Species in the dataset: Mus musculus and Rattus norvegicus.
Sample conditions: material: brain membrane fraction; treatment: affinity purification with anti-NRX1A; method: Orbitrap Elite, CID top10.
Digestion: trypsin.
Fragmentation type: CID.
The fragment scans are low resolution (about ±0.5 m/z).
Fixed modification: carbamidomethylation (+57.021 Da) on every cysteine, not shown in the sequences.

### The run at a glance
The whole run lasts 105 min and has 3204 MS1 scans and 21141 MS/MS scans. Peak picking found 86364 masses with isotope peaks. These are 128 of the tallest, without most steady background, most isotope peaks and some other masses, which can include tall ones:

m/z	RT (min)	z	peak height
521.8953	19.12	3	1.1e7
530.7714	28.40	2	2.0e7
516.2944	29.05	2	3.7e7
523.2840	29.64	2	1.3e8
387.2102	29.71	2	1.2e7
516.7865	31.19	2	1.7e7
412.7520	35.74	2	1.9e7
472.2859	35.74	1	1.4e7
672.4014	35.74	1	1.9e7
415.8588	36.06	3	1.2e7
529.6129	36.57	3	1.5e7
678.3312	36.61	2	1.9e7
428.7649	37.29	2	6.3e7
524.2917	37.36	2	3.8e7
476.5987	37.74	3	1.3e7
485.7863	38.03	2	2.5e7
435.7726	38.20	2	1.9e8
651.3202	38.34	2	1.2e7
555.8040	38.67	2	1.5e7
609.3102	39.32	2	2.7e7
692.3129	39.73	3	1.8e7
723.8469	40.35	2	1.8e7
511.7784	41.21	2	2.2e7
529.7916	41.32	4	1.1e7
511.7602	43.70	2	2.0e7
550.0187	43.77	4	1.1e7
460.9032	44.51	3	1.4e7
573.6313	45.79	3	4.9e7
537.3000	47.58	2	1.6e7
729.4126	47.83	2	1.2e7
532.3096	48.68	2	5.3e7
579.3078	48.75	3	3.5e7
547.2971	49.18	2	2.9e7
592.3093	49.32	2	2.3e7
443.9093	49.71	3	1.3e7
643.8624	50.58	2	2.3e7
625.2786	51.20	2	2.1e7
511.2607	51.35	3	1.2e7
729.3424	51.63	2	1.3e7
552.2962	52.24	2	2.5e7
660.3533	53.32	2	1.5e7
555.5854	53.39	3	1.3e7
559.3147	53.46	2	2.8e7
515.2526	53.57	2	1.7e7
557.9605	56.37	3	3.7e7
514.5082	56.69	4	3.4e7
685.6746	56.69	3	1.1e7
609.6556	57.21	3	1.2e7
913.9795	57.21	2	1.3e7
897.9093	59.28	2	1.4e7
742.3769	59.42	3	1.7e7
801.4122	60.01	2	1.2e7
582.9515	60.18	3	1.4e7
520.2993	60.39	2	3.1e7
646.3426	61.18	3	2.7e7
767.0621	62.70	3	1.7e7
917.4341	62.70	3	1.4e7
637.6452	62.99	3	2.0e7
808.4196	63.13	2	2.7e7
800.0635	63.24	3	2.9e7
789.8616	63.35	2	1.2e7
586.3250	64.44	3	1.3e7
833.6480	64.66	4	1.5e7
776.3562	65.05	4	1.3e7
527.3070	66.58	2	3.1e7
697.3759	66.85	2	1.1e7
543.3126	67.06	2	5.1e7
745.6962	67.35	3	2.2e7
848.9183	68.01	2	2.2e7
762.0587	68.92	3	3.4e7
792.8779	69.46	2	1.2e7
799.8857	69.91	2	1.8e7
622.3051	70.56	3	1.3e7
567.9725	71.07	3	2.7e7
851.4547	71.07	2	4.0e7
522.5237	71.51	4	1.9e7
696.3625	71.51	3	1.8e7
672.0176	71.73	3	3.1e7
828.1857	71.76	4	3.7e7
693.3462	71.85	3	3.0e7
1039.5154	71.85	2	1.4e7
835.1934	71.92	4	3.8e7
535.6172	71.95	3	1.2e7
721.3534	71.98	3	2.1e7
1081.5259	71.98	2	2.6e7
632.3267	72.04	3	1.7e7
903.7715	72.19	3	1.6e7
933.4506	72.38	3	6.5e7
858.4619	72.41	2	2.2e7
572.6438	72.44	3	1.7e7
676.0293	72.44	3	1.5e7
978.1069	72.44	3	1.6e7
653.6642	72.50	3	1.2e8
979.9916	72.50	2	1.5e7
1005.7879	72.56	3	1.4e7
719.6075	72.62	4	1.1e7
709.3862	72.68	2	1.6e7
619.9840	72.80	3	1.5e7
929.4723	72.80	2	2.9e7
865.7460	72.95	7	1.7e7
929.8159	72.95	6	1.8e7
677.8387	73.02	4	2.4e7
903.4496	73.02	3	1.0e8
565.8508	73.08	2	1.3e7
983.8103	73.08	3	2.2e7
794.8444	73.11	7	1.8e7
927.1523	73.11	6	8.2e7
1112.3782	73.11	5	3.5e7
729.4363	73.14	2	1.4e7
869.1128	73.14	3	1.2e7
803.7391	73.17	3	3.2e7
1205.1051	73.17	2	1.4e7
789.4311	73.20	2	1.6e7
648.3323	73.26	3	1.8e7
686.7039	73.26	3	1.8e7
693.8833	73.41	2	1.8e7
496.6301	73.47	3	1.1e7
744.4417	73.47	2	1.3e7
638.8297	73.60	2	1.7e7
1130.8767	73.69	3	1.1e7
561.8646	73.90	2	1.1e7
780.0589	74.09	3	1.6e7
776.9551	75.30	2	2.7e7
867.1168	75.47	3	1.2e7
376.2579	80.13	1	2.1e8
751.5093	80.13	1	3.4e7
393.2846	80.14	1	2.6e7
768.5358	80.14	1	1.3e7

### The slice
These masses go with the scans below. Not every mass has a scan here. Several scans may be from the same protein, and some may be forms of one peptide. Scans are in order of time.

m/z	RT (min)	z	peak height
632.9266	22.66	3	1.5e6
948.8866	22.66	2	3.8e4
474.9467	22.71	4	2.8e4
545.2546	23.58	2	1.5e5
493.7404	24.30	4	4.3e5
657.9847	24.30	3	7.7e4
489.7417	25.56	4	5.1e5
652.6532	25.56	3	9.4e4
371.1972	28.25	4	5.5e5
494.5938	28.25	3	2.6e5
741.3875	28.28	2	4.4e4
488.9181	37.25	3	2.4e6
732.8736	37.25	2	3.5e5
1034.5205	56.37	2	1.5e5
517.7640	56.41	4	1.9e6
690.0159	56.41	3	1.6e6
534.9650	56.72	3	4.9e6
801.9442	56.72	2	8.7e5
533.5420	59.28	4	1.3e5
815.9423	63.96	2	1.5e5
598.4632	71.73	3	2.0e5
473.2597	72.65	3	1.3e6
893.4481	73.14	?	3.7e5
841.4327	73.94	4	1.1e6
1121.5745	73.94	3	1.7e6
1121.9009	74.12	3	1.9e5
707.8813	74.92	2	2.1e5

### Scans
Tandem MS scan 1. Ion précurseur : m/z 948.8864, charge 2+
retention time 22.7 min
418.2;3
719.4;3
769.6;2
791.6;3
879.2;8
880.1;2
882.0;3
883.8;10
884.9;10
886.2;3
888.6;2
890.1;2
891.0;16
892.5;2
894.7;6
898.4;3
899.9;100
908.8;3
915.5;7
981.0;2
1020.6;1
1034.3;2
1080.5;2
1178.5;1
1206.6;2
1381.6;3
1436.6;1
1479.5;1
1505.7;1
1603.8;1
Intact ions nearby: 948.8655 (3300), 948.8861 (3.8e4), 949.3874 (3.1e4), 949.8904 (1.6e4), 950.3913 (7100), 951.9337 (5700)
Ranked matches:
1. RHS[+79.9663]TEGEEGDVSDVGSR | 0.90
Annotated peaks:
899.9,p-H3PO4++
418.2,y4
719.4,y7
1381.6,b13-H3PO4
1206.6,y12
769.6,b15-H3PO4++
1080.5,b10-H3PO4
1178.5,b10
1479.5,b13
1505.7,y15-H3PO4

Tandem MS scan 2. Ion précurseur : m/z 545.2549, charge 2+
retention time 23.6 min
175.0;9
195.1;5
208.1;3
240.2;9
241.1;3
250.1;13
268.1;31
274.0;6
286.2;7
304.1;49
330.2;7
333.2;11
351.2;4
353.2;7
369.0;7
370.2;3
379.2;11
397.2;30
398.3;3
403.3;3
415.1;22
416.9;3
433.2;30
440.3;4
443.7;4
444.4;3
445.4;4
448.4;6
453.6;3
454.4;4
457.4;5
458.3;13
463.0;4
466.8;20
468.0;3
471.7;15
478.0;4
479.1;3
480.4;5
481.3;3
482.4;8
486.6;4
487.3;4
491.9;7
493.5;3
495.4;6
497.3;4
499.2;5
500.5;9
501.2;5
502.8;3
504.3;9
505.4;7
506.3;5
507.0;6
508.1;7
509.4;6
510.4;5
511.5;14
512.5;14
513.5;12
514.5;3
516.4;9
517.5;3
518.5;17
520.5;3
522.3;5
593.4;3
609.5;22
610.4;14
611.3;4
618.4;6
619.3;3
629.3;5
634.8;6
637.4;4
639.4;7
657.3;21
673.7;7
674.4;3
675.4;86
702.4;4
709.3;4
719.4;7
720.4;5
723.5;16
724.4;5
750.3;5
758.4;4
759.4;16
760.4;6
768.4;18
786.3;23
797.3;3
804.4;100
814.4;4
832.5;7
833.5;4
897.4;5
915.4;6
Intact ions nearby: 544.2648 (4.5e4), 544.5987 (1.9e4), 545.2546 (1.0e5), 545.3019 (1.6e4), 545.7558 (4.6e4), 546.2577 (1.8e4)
Ranked matches:
1. [+27.9949]-EKEELEER | 0.65
2. EK[+27.9949]EELEER | 0.20
Annotated peaks, taking the likeliest candidate:
804.4,y6
675.4,y5
304.1,y2
268.1,b2-H2O
433.2,y3
397.2,b3-H2O
786.3,b6
415.1,b3
657.3,b5
466.8,y7++
768.4,b6-H2O
175.0,y1
639.4,b5-H2O
897.4,b7-H2O
398.3,b3-H2O 13C

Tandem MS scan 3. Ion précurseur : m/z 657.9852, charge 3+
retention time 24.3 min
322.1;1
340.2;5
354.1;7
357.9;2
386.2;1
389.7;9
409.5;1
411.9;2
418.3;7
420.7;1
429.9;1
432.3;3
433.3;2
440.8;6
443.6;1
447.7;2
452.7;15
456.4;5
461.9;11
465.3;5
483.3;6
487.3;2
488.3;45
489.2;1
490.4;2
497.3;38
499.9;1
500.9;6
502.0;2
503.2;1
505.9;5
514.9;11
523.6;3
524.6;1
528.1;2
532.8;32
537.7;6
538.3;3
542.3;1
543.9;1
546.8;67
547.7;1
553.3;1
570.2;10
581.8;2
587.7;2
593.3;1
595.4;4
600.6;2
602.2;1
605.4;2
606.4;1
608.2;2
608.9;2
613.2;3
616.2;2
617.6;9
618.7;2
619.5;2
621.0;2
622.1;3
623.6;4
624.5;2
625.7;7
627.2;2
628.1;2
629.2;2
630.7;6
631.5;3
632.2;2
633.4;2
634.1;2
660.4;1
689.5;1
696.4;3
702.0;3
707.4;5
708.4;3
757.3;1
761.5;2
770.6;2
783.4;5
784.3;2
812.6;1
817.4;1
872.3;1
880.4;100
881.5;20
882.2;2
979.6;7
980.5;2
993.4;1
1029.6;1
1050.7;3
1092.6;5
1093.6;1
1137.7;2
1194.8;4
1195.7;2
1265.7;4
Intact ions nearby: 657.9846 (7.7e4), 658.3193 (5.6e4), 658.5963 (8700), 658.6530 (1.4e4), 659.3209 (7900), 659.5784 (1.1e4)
Ranked matches:
1. M[+15.9949]REHHAGSAVPSTYAVSR | 0.99
Annotated peaks:
880.4,y8
546.8,b10++
488.3,b9-H2O++
497.3,b9++
881.5,y8 13C
452.7,b8-H2O++
461.9,b8++
570.2,b4
389.7,b6++
979.6,y9
1092.6,b10
783.4,y7
707.4,b5
1194.8,y12
1265.7,y13
702.0,y14++
696.4,y6
1050.7,y10
432.3,y4
784.3,y7 13C
1195.7,y12 13C
490.4,y9++
980.5,y9 13C
633.4,y13++
1093.6,b10 13C

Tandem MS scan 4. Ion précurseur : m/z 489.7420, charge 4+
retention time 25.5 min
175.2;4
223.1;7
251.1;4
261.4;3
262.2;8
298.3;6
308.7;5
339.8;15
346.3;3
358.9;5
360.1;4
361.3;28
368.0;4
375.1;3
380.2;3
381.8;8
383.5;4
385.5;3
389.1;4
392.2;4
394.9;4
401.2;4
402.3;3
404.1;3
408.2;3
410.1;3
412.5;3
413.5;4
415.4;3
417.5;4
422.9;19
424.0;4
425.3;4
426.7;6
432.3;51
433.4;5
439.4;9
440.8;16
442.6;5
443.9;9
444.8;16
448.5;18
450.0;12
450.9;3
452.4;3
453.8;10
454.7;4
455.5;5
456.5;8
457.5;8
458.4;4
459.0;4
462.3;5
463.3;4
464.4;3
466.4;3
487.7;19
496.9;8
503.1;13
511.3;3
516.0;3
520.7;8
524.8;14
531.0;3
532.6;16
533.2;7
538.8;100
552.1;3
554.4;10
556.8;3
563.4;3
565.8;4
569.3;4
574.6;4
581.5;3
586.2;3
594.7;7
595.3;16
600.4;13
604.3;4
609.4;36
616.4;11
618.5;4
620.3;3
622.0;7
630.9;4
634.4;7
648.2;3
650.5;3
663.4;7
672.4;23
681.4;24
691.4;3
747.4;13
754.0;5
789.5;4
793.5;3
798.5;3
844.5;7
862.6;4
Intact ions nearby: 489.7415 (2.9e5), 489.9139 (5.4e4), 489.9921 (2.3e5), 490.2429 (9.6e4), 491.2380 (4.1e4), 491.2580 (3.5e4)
Compared with scan 3, this peptide measures about 15.99 Da lighter. The peaks in common include scan 3's y4. Moved by the same mass, divided by the ion's charge: scan 3's b4 to 554.4, b5 to 691.4, b6++ to 381.8, b8++ to 453.8, b10++ to 538.8.
Ranked matches:
1. MREHHAGSAVPSTYAVSR | 0.99
Annotated peaks:
538.8,b10++
432.3,y4
609.4,y17+++
361.3,y3
681.4,b13++
672.4,b13-H2O++
440.8,y8++
595.3,y5
554.4,b4
453.8,b8++
381.8,b6++
262.2,y2
433.4,y4 13C
175.2,y1
691.4,b5

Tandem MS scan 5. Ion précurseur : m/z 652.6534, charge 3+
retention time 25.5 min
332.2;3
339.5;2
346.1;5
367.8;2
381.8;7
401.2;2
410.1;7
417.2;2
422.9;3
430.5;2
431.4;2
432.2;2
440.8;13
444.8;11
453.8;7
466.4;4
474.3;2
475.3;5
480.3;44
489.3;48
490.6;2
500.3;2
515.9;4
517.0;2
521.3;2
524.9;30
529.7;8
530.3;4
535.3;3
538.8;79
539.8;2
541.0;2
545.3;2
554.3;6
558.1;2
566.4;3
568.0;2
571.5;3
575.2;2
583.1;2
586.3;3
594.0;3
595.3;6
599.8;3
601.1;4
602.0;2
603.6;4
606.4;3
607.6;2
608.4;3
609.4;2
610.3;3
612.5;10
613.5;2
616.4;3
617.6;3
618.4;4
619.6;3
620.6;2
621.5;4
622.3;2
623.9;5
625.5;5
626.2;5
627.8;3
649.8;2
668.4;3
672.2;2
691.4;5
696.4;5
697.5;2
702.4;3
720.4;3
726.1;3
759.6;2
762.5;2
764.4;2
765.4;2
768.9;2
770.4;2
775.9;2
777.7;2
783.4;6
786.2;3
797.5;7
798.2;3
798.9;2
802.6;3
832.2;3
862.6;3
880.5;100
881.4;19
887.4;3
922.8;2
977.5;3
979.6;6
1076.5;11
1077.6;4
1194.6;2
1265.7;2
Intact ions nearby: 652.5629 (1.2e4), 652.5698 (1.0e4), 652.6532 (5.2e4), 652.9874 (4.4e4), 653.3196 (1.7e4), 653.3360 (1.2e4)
Same neutral mass as scan 4, in a different charge state and at about the same time. Recurring here: scan 4's b4, b5, b10++, y4, y5 and y8++.
Ranked matches:
1. MREHHAGSAVPSTYAVSR | 0.99
Annotated peaks:
880.5,y8
538.8,b10++
489.3,b9++
480.3,b9-H2O++
881.4,y8 13C
440.8,y8++
1076.5,b10
444.8,b8-H2O++
529.7,b10-H2O++
979.6,y9
554.3,b4
783.4,y7
595.3,y5
696.4,y6
691.4,b5
1077.6,b10 13C
977.5,b9
1194.6,y12
432.2,y4
697.5,y6 13C

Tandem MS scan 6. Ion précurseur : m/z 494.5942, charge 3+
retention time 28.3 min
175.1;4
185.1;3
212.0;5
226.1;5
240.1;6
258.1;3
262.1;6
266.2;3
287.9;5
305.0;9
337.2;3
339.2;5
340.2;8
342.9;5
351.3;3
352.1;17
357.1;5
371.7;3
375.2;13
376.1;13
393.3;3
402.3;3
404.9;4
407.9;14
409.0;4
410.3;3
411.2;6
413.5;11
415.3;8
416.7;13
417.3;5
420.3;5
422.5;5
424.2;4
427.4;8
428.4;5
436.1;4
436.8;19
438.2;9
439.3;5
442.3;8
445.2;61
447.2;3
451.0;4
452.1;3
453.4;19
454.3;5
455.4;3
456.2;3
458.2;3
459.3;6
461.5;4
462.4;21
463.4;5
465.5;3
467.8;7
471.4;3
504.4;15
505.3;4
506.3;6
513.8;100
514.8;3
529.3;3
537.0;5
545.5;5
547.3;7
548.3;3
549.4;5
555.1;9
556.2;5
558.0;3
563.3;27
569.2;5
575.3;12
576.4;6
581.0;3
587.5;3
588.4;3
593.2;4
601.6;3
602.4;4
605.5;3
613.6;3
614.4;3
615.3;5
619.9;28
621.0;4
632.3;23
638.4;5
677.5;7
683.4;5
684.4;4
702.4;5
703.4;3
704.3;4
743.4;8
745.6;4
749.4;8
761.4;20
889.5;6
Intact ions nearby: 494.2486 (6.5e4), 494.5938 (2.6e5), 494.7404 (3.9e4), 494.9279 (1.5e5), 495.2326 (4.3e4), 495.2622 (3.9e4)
Ranked matches:
1. QDLVHKEQELSR | 0.99
Annotated peaks:
513.8,y8++
445.2,y7++
619.9,y10++
563.3,y9++
632.3,y5
761.4,y6
352.1,b6-H2O++
504.4,y4
416.7,b7-H2O++
376.1,y9+++
375.2,y3
575.3,b5-H2O
438.2,b4-H2O
889.5,y7
262.1,y2
175.1,y1
593.2,b5
505.3,y4 13C
456.2,b4

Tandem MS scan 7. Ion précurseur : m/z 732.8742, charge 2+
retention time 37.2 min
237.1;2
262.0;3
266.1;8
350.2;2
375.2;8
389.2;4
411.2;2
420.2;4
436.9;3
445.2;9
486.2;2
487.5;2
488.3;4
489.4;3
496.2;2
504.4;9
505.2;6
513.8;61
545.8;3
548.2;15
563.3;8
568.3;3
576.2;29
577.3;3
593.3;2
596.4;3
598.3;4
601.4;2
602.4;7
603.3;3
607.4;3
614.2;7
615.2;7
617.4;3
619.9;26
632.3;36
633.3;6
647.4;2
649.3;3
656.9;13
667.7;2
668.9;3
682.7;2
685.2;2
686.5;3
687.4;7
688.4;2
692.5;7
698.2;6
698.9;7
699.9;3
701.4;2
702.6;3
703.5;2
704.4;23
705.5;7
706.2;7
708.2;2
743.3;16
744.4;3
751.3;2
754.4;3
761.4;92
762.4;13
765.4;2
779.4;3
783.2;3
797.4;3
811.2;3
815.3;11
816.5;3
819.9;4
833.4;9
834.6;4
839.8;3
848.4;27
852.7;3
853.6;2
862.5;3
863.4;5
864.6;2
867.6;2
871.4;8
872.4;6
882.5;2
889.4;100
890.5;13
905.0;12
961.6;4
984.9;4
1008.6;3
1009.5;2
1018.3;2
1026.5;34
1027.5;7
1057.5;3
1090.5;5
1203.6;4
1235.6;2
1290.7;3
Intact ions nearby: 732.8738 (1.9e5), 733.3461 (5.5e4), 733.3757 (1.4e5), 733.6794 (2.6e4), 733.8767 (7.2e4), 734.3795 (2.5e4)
Against scan 6, the neutral mass is about 17.03 Da lighter. Shared peaks include scan 6's y4, y5, y6, y7, y7++, y8++, y9++ and y10++. Moved by the same mass: that scan's b5 to 576.2.
Ranked matches:
1. [-17.0265]-QDLVHKEQELSR | 0.99
Annotated peaks:
889.4,y7
761.4,y6
513.8,y8++
632.3,y5
1026.5,y8
576.2,b5
619.9,y10++
704.4,b6
743.3,y6-H2O
548.2,a5
762.4,y6 13C
890.5,y7 13C
815.3,b7-H2O
833.4,b7
445.2,y7++
504.4,y4
563.3,y9++
375.2,y3
871.4,y7-H2O
705.5,b6 13C
1027.5,y8 13C
633.3,y5 13C
1090.5,b9
1203.6,b10
834.6,b7 13C
961.6,b8
577.3,b5 13C
1290.7,b11
816.5,b7-H2O 13C
1008.6,y8-H2O
486.2,y4-H2O
411.2,a4

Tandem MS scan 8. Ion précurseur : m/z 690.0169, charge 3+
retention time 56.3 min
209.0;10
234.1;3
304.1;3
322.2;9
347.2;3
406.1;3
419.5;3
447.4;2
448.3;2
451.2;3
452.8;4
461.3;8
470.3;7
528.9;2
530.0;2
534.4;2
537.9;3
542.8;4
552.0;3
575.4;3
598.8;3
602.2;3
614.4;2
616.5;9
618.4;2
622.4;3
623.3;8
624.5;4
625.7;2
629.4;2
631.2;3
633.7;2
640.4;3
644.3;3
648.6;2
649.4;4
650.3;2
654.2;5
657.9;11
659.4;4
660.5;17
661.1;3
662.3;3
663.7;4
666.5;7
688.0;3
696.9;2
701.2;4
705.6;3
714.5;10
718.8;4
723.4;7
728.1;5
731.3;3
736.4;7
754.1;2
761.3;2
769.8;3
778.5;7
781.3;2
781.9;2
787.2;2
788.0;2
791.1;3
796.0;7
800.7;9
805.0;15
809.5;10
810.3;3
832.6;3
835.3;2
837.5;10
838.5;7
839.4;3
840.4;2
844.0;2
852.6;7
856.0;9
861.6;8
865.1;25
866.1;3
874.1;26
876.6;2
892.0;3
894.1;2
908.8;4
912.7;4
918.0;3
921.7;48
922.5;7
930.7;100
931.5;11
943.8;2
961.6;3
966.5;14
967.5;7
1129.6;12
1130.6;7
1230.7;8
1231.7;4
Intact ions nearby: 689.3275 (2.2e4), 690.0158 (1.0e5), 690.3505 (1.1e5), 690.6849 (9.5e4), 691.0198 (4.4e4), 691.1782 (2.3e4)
Ranked matches:
1. AHLEYSHTYETLYILSK | 0.99
Annotated peaks:
930.7,y15++
921.7,y15-H2O++
874.1,y14++
865.1,y14-H2O++
805.0,b13++
966.5,y8
1129.6,y9
657.9,b11-H2O++
209.0,b2
809.5,y13++
837.5,y7
714.5,b12-H2O++
616.5,b10++
322.2,b3
461.3,b8-H2O++
861.6,b14++
1230.7,y10
623.3,y5
1130.6,y9 13C
736.4,y6
967.5,y8 13C
838.5,y7 13C
701.2,b6
1231.7,y10 13C
624.5,y5 13C
451.2,b4
304.1,b3-H2O
234.1,y2
347.2,y3
614.4,b5

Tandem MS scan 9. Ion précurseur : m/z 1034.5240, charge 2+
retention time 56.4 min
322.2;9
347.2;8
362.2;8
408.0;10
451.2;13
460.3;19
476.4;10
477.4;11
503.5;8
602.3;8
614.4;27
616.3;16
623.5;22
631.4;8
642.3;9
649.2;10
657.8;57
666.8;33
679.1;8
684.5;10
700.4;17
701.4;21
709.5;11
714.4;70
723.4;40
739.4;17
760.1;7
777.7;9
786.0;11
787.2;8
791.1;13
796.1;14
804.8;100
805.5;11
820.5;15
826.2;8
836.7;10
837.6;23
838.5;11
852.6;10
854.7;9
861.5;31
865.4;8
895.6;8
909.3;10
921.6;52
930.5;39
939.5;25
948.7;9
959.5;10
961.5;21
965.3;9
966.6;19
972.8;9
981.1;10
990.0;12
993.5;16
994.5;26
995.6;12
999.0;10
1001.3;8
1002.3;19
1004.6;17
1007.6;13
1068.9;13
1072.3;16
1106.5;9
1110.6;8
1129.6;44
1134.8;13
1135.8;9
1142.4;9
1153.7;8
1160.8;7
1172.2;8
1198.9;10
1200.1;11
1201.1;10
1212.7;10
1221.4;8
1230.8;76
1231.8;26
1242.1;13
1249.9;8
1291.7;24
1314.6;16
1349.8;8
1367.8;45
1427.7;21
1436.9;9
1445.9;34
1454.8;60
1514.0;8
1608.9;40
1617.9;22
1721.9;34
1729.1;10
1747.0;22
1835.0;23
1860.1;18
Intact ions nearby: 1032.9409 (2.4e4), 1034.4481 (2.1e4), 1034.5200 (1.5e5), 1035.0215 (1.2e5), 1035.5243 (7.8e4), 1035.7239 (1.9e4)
The same neutral mass as scan 8, at another charge and at about the same time. Shared peaks include scan 8's b14++, y3, y5, y7, y8, y9, y10 and y15++.
Ranked matches:
1. AHLEYSHTYETLYILSK | 0.99
Annotated peaks:
1230.8,y10
1454.8,y12
921.6,b8-H2O
1367.8,y11
1129.6,y9
723.4,b12++
1608.9,b13
930.5,y15++
1445.9,b12
1721.9,b14
666.8,b11++
861.5,b14++
614.4,b5
1231.8,y10 13C
939.5,b8
837.6,y7
1835.0,b15
1617.9,y13
1747.0,y14
623.5,y5
701.4,b6
1427.7,b12-H2O
966.6,y8
460.3,y4
1860.1,y15
820.5,b7-H2O
451.2,b4
838.5,b7
1436.9,y12-H2O
322.2,b3
347.2,y3
1349.8,y11-H2O

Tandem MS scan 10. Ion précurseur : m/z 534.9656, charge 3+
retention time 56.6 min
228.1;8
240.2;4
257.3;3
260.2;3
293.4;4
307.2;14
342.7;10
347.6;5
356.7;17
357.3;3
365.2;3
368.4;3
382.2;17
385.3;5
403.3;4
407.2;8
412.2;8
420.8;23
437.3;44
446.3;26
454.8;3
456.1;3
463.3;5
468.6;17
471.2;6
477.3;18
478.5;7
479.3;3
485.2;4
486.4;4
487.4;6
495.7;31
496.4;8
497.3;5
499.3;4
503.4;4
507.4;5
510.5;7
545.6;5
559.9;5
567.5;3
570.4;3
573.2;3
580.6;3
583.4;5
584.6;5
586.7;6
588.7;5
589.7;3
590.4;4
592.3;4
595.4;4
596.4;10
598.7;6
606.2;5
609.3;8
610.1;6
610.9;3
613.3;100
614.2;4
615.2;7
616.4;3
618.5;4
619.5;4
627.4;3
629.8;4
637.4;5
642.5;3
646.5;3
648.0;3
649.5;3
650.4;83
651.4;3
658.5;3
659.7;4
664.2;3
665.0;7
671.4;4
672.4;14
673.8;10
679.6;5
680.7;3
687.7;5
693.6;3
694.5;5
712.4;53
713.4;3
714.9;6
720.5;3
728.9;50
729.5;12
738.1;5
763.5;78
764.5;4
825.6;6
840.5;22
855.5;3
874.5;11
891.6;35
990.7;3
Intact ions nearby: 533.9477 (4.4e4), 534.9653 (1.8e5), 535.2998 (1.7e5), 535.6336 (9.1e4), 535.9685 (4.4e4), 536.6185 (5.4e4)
Ranked matches:
1. KQQEVVQIDQFLK | 0.99
Annotated peaks:
613.3,b5
650.4,y5
763.5,y6
712.4,b6
728.9,b12++
437.3,y7-H2O++
891.6,y7
495.7,y8++
446.3,y7++
420.8,b7++
840.5,b7
477.3,b8++
382.2,y6++
356.7,b6++
672.4,b11++
307.2,b5++
874.5,y7-NH3
596.4,b5-NH3
673.8,y11++
407.2,y3
385.3,b3
614.2,b5 13C
764.5,y6 13C
713.4,b6 13C
260.2,y2
651.4,y5 13C

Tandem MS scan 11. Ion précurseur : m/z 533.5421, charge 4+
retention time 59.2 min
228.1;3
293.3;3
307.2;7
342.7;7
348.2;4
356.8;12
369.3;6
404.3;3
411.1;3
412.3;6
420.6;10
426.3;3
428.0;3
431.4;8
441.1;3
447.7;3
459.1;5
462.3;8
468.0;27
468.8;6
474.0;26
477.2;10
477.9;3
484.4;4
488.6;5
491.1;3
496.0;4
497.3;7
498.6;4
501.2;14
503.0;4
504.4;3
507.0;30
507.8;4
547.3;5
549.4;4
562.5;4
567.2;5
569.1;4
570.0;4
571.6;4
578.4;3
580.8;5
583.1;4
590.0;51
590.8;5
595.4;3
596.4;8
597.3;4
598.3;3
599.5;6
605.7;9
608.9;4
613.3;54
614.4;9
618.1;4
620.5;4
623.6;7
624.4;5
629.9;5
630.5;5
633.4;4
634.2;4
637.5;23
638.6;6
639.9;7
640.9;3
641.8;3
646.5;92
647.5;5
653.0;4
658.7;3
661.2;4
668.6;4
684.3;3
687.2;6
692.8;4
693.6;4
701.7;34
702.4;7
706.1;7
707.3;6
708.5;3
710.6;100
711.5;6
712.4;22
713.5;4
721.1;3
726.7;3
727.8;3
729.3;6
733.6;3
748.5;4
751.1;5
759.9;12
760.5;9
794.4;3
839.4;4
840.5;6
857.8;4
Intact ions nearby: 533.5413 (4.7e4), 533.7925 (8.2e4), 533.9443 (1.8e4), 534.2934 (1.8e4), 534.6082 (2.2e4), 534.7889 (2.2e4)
Compared with scan 10, this peptide measures about 528.26 Da heavier. Recurring here: scan 10's b5, b6, b6++, b7, b7++ and b8++. Moved by the same mass, divided by the ion's charge: that scan's y6++ to 646.5 (y11++ here), y7++ to 710.6 (y12++ here), y8++ to 759.9 (y13++ here).
Ranked matches:
1. KQQEVVQIDQFLKETAAR | 0.99
Annotated peaks:
710.6,y12++
646.5,y11++
613.3,b5
590.0,y10++
507.0,y13+++
474.0,y12+++
637.5,y11-H2O++
712.4,b6
356.8,b6++
759.9,y13++
420.6,b7++
477.2,b8++
614.4,b5 13C
605.7,b15+++
431.4,y11+++
596.4,b5-NH3
840.5,b7
547.3,y5
713.5,b6 13C
597.3,b5-NH3 13C

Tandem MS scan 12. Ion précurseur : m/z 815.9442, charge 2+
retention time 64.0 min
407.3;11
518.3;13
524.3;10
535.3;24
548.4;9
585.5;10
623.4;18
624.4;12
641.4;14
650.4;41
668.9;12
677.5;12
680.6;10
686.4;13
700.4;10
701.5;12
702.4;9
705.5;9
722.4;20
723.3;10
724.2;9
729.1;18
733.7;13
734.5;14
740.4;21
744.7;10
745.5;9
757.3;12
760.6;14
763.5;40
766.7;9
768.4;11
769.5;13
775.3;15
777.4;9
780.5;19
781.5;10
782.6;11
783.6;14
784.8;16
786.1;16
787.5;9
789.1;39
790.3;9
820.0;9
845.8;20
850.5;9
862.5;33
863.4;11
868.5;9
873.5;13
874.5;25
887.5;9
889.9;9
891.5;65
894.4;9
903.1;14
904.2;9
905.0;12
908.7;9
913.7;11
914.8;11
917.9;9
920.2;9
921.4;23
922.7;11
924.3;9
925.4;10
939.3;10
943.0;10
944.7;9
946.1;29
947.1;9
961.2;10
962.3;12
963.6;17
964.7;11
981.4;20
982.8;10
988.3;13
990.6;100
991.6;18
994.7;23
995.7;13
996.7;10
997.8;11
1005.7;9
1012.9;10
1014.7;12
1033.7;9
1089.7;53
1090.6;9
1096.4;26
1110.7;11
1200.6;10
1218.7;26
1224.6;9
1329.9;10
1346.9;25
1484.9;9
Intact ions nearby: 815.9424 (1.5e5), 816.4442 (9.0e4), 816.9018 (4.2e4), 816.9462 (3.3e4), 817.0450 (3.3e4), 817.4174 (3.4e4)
Against scan 10, the neutral mass is about 28.00 Da heavier. Recurring here: that scan's y3, y5, y6 and y7. Moved by the same mass: that scan's b5 to 641.4, b6 to 740.4, b7 to 868.5.
Ranked matches:
1. K[+27.9949]QQEVVQIDQFLK | 0.75
2. [+27.9949]-KQQEVVQIDQFLK | 0.10
Annotated peaks, taking the likeliest candidate:
990.6,y8
891.5,y7
1089.7,y9
650.4,y5
763.5,y6
1218.7,y10
874.5,y7-NH3
1346.9,y11
535.3,y4
740.4,b6
722.4,b6-H2O
991.6,y8 13C
623.4,b5-H2O
963.6,b8-H2O
641.4,b5
873.5,y7-H2O
518.3,y4-NH3
964.7,b8-H2O 13C
407.3,y3
723.3,b6-H2O 13C
1200.6,y10-H2O
524.3,b4-H2O
868.5,b7
1224.6,b10
1484.9,b12
1090.6,y9 13C
850.5,b7-H2O

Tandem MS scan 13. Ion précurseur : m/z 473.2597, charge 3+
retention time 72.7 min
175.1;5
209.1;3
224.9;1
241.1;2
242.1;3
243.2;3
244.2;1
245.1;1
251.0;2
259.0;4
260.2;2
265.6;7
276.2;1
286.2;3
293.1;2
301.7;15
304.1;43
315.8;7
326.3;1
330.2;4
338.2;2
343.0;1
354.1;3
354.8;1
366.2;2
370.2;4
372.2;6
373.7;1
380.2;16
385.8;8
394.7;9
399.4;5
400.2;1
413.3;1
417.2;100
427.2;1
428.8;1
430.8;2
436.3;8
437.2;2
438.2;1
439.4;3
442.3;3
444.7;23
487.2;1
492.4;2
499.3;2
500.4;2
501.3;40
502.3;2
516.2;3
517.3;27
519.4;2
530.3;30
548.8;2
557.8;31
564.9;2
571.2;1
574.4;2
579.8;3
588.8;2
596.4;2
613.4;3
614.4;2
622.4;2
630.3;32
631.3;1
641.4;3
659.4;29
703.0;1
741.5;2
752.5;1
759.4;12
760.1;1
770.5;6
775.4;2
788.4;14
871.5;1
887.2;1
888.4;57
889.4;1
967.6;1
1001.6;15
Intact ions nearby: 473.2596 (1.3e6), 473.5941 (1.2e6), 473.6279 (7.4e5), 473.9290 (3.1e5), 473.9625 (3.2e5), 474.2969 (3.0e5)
Ranked matches:
1. LQQFIEELLER | 0.99
Annotated peaks:
417.2,y3
888.4,b7
304.1,y2
501.3,b8++
630.3,b5
557.8,b9++
530.3,y4
659.4,y5
517.3,b4
444.7,b7++
380.2,b6++
1001.6,b8
788.4,y6
759.4,b6
394.7,y6++
315.8,b5++
175.1,y1
370.2,b3
330.2,y5++
579.8,y9-H2O++
242.1,b2
442.3,y7-H2O++
286.2,y2-H2O
209.1,y3++
499.3,b4-H2O
741.5,b6-H2O
631.3,b5 13C
889.4,b7 13C

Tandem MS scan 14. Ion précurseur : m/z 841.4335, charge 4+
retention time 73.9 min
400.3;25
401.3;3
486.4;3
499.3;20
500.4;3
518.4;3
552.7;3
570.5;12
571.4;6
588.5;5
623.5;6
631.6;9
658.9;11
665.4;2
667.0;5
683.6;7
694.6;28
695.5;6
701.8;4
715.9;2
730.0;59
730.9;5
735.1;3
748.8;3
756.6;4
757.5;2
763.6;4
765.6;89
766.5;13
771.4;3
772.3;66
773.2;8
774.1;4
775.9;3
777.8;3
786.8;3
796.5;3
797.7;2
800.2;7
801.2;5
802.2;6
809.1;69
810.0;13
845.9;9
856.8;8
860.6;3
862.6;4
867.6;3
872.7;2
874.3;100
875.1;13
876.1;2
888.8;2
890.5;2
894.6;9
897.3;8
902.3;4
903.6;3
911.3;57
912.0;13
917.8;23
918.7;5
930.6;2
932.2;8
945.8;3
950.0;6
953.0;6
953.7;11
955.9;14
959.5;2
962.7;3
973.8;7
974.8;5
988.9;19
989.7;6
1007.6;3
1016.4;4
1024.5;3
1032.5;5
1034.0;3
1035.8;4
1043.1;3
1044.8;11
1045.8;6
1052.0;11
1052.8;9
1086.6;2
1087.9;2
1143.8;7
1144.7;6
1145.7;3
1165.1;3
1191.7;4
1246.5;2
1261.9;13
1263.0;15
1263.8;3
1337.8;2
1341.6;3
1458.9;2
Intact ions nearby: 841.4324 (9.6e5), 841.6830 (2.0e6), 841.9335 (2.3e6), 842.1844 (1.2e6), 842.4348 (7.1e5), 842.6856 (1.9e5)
Ranked matches:
1. TNSICDGAAAAAAAAAAASGFPLAPEPAALLAVPGAR | 0.99
Annotated peaks:
874.3,y18++
765.6,b18++
809.1,b19++
772.3,y16++
730.0,b17++
911.3,b21++
694.6,b16++
400.3,y4
917.8,y19++
499.3,y5
988.9,y21++
1261.9,y13
570.5,y6
1052.0,b24++
658.9,b15++
631.6,y13++
845.9,y17++
683.6,y7
1032.5,b11
1035.8,y11
500.4,y5 13C
867.6,y9
401.3,y4 13C
796.5,y8
890.5,b9
1458.9,b17

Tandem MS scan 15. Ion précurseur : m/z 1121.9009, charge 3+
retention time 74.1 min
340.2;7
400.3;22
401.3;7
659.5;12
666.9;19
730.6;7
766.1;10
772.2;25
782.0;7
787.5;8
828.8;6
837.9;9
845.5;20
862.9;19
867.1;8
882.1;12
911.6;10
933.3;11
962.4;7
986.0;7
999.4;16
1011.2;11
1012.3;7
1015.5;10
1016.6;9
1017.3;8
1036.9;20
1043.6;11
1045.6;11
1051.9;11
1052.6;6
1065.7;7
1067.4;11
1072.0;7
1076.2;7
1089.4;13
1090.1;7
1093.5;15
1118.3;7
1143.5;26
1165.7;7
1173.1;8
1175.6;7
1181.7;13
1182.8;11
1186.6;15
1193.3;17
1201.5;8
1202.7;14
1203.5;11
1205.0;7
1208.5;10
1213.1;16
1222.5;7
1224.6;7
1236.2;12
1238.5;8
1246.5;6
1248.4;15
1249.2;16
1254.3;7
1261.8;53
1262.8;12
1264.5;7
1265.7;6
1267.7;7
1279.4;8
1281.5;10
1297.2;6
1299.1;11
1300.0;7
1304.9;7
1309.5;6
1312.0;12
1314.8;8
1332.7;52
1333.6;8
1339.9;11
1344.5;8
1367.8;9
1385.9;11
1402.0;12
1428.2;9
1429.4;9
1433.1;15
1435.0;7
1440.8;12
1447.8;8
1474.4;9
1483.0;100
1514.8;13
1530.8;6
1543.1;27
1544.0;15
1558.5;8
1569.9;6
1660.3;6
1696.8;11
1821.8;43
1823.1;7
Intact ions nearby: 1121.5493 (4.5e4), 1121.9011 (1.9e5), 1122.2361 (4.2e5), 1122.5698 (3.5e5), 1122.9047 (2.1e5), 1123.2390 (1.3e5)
Against scan 14, this peptide measures about 0.98 Da heavier. Recurring here: scan 14's b18++, b21++, y4, y13, y16++ and y17++.
Ranked matches:
1. TN[+0.9840]SICDGAAAAAAAAAAASGFPLAPEPAALLAVPGAR | 0.80
Annotated peaks:
1483.0,b33++
1261.8,y13
1332.7,y14
1821.8,b21
1543.1,y16
772.2,y16++
400.3,y4
845.5,y17++
666.9,y14++
1249.2,b28++
1544.0,y16 13C
1433.1,b32++
1262.8,y13 13C
766.1,b18++
911.6,b21++
837.9,b20++
1474.4,y33++
1201.5,y27++
1314.8,y14-H2O
1333.6,y14 13C
962.4,b10
1175.6,b13
401.3,y4 13C
1530.8,b18
1246.5,b14

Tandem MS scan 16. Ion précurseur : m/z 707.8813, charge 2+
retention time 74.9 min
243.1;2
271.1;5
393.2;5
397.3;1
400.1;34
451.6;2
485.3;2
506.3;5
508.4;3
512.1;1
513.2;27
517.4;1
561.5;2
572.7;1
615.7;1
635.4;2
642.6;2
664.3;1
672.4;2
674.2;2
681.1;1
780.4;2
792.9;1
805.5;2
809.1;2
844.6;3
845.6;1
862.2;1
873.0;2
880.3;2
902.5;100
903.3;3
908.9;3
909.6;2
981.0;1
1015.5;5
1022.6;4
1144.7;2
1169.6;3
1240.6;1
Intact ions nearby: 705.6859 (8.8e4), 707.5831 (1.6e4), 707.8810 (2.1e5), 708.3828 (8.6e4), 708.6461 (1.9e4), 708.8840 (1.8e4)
Ranked matches:
1. [+27.9949]-EIEIPLGELFAR | 0.90
Annotated peaks:
902.5,y8
400.1,b3
513.2,b4
506.3,y4
271.1,b2
1015.5,y9
393.2,y3
1022.6,b9
1169.6,b10
508.4,y9++
1144.7,y10
780.4,b7

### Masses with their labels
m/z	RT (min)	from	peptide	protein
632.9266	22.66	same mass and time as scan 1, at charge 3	RHS[+79.9663]TEGEEGDVSDVGSR	Fbxo41
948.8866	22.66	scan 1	RHS[+79.9663]TEGEEGDVSDVGSR	Fbxo41
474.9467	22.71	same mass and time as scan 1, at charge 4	RHS[+79.9663]TEGEEGDVSDVGSR	Fbxo41
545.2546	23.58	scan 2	[+27.9949]-EKEELEER (site uncertain)	Fbxo41
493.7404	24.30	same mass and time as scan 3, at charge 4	M[+15.9949]REHHAGSAVPSTYAVSR	Fbxo41
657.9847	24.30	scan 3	M[+15.9949]REHHAGSAVPSTYAVSR	Fbxo41
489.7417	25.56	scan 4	MREHHAGSAVPSTYAVSR	Fbxo41
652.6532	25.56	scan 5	MREHHAGSAVPSTYAVSR	Fbxo41
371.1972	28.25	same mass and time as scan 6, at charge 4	QDLVHKEQELSR	Fbxo41
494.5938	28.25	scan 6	QDLVHKEQELSR	Fbxo41
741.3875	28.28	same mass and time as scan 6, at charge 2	QDLVHKEQELSR	Fbxo41
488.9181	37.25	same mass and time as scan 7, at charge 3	[-17.0265]-QDLVHKEQELSR	Fbxo41
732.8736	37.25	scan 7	[-17.0265]-QDLVHKEQELSR	Fbxo41
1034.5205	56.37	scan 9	AHLEYSHTYETLYILSK	Fbxo41
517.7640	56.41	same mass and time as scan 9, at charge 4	AHLEYSHTYETLYILSK	Fbxo41
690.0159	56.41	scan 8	AHLEYSHTYETLYILSK	Fbxo41
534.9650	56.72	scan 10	KQQEVVQIDQFLK	Fbxo41
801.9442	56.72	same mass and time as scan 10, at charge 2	KQQEVVQIDQFLK	Fbxo41
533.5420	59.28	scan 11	KQQEVVQIDQFLKETAAR	Fbxo41
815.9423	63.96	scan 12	K[+27.9949]QQEVVQIDQFLK (site uncertain)	Fbxo41
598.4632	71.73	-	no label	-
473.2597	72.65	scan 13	LQQFIEELLER	Fbxo41
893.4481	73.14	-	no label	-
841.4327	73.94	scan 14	TNSICDGAAAAAAAAAAASGFPLAPEPAALLAVPGAR	Fbxo41
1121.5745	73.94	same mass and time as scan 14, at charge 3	TNSICDGAAAAAAAAAAASGFPLAPEPAALLAVPGAR	Fbxo41
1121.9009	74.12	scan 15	TN[+0.9840]SICDGAAAAAAAAAAASGFPLAPEPAALLAVPGAR (uncertain)	Fbxo41, if the peptide is right
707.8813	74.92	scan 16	[+27.9949]-EIEIPLGELFAR	Fbxo41

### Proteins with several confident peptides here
- Scans 1, 2, 3, 4, 5, 6, 7, 8, 9, 10, 11, 12, 13, 14 and 16: 10 peptides of F-box only protein 41 (Fbxo41, Q6NS60). These scans cover residues 27-80, 147-158, 259-266, 286-315, 323-333, 375-392 and 474-490 of its 873 residues. Scan 15 may belong here too.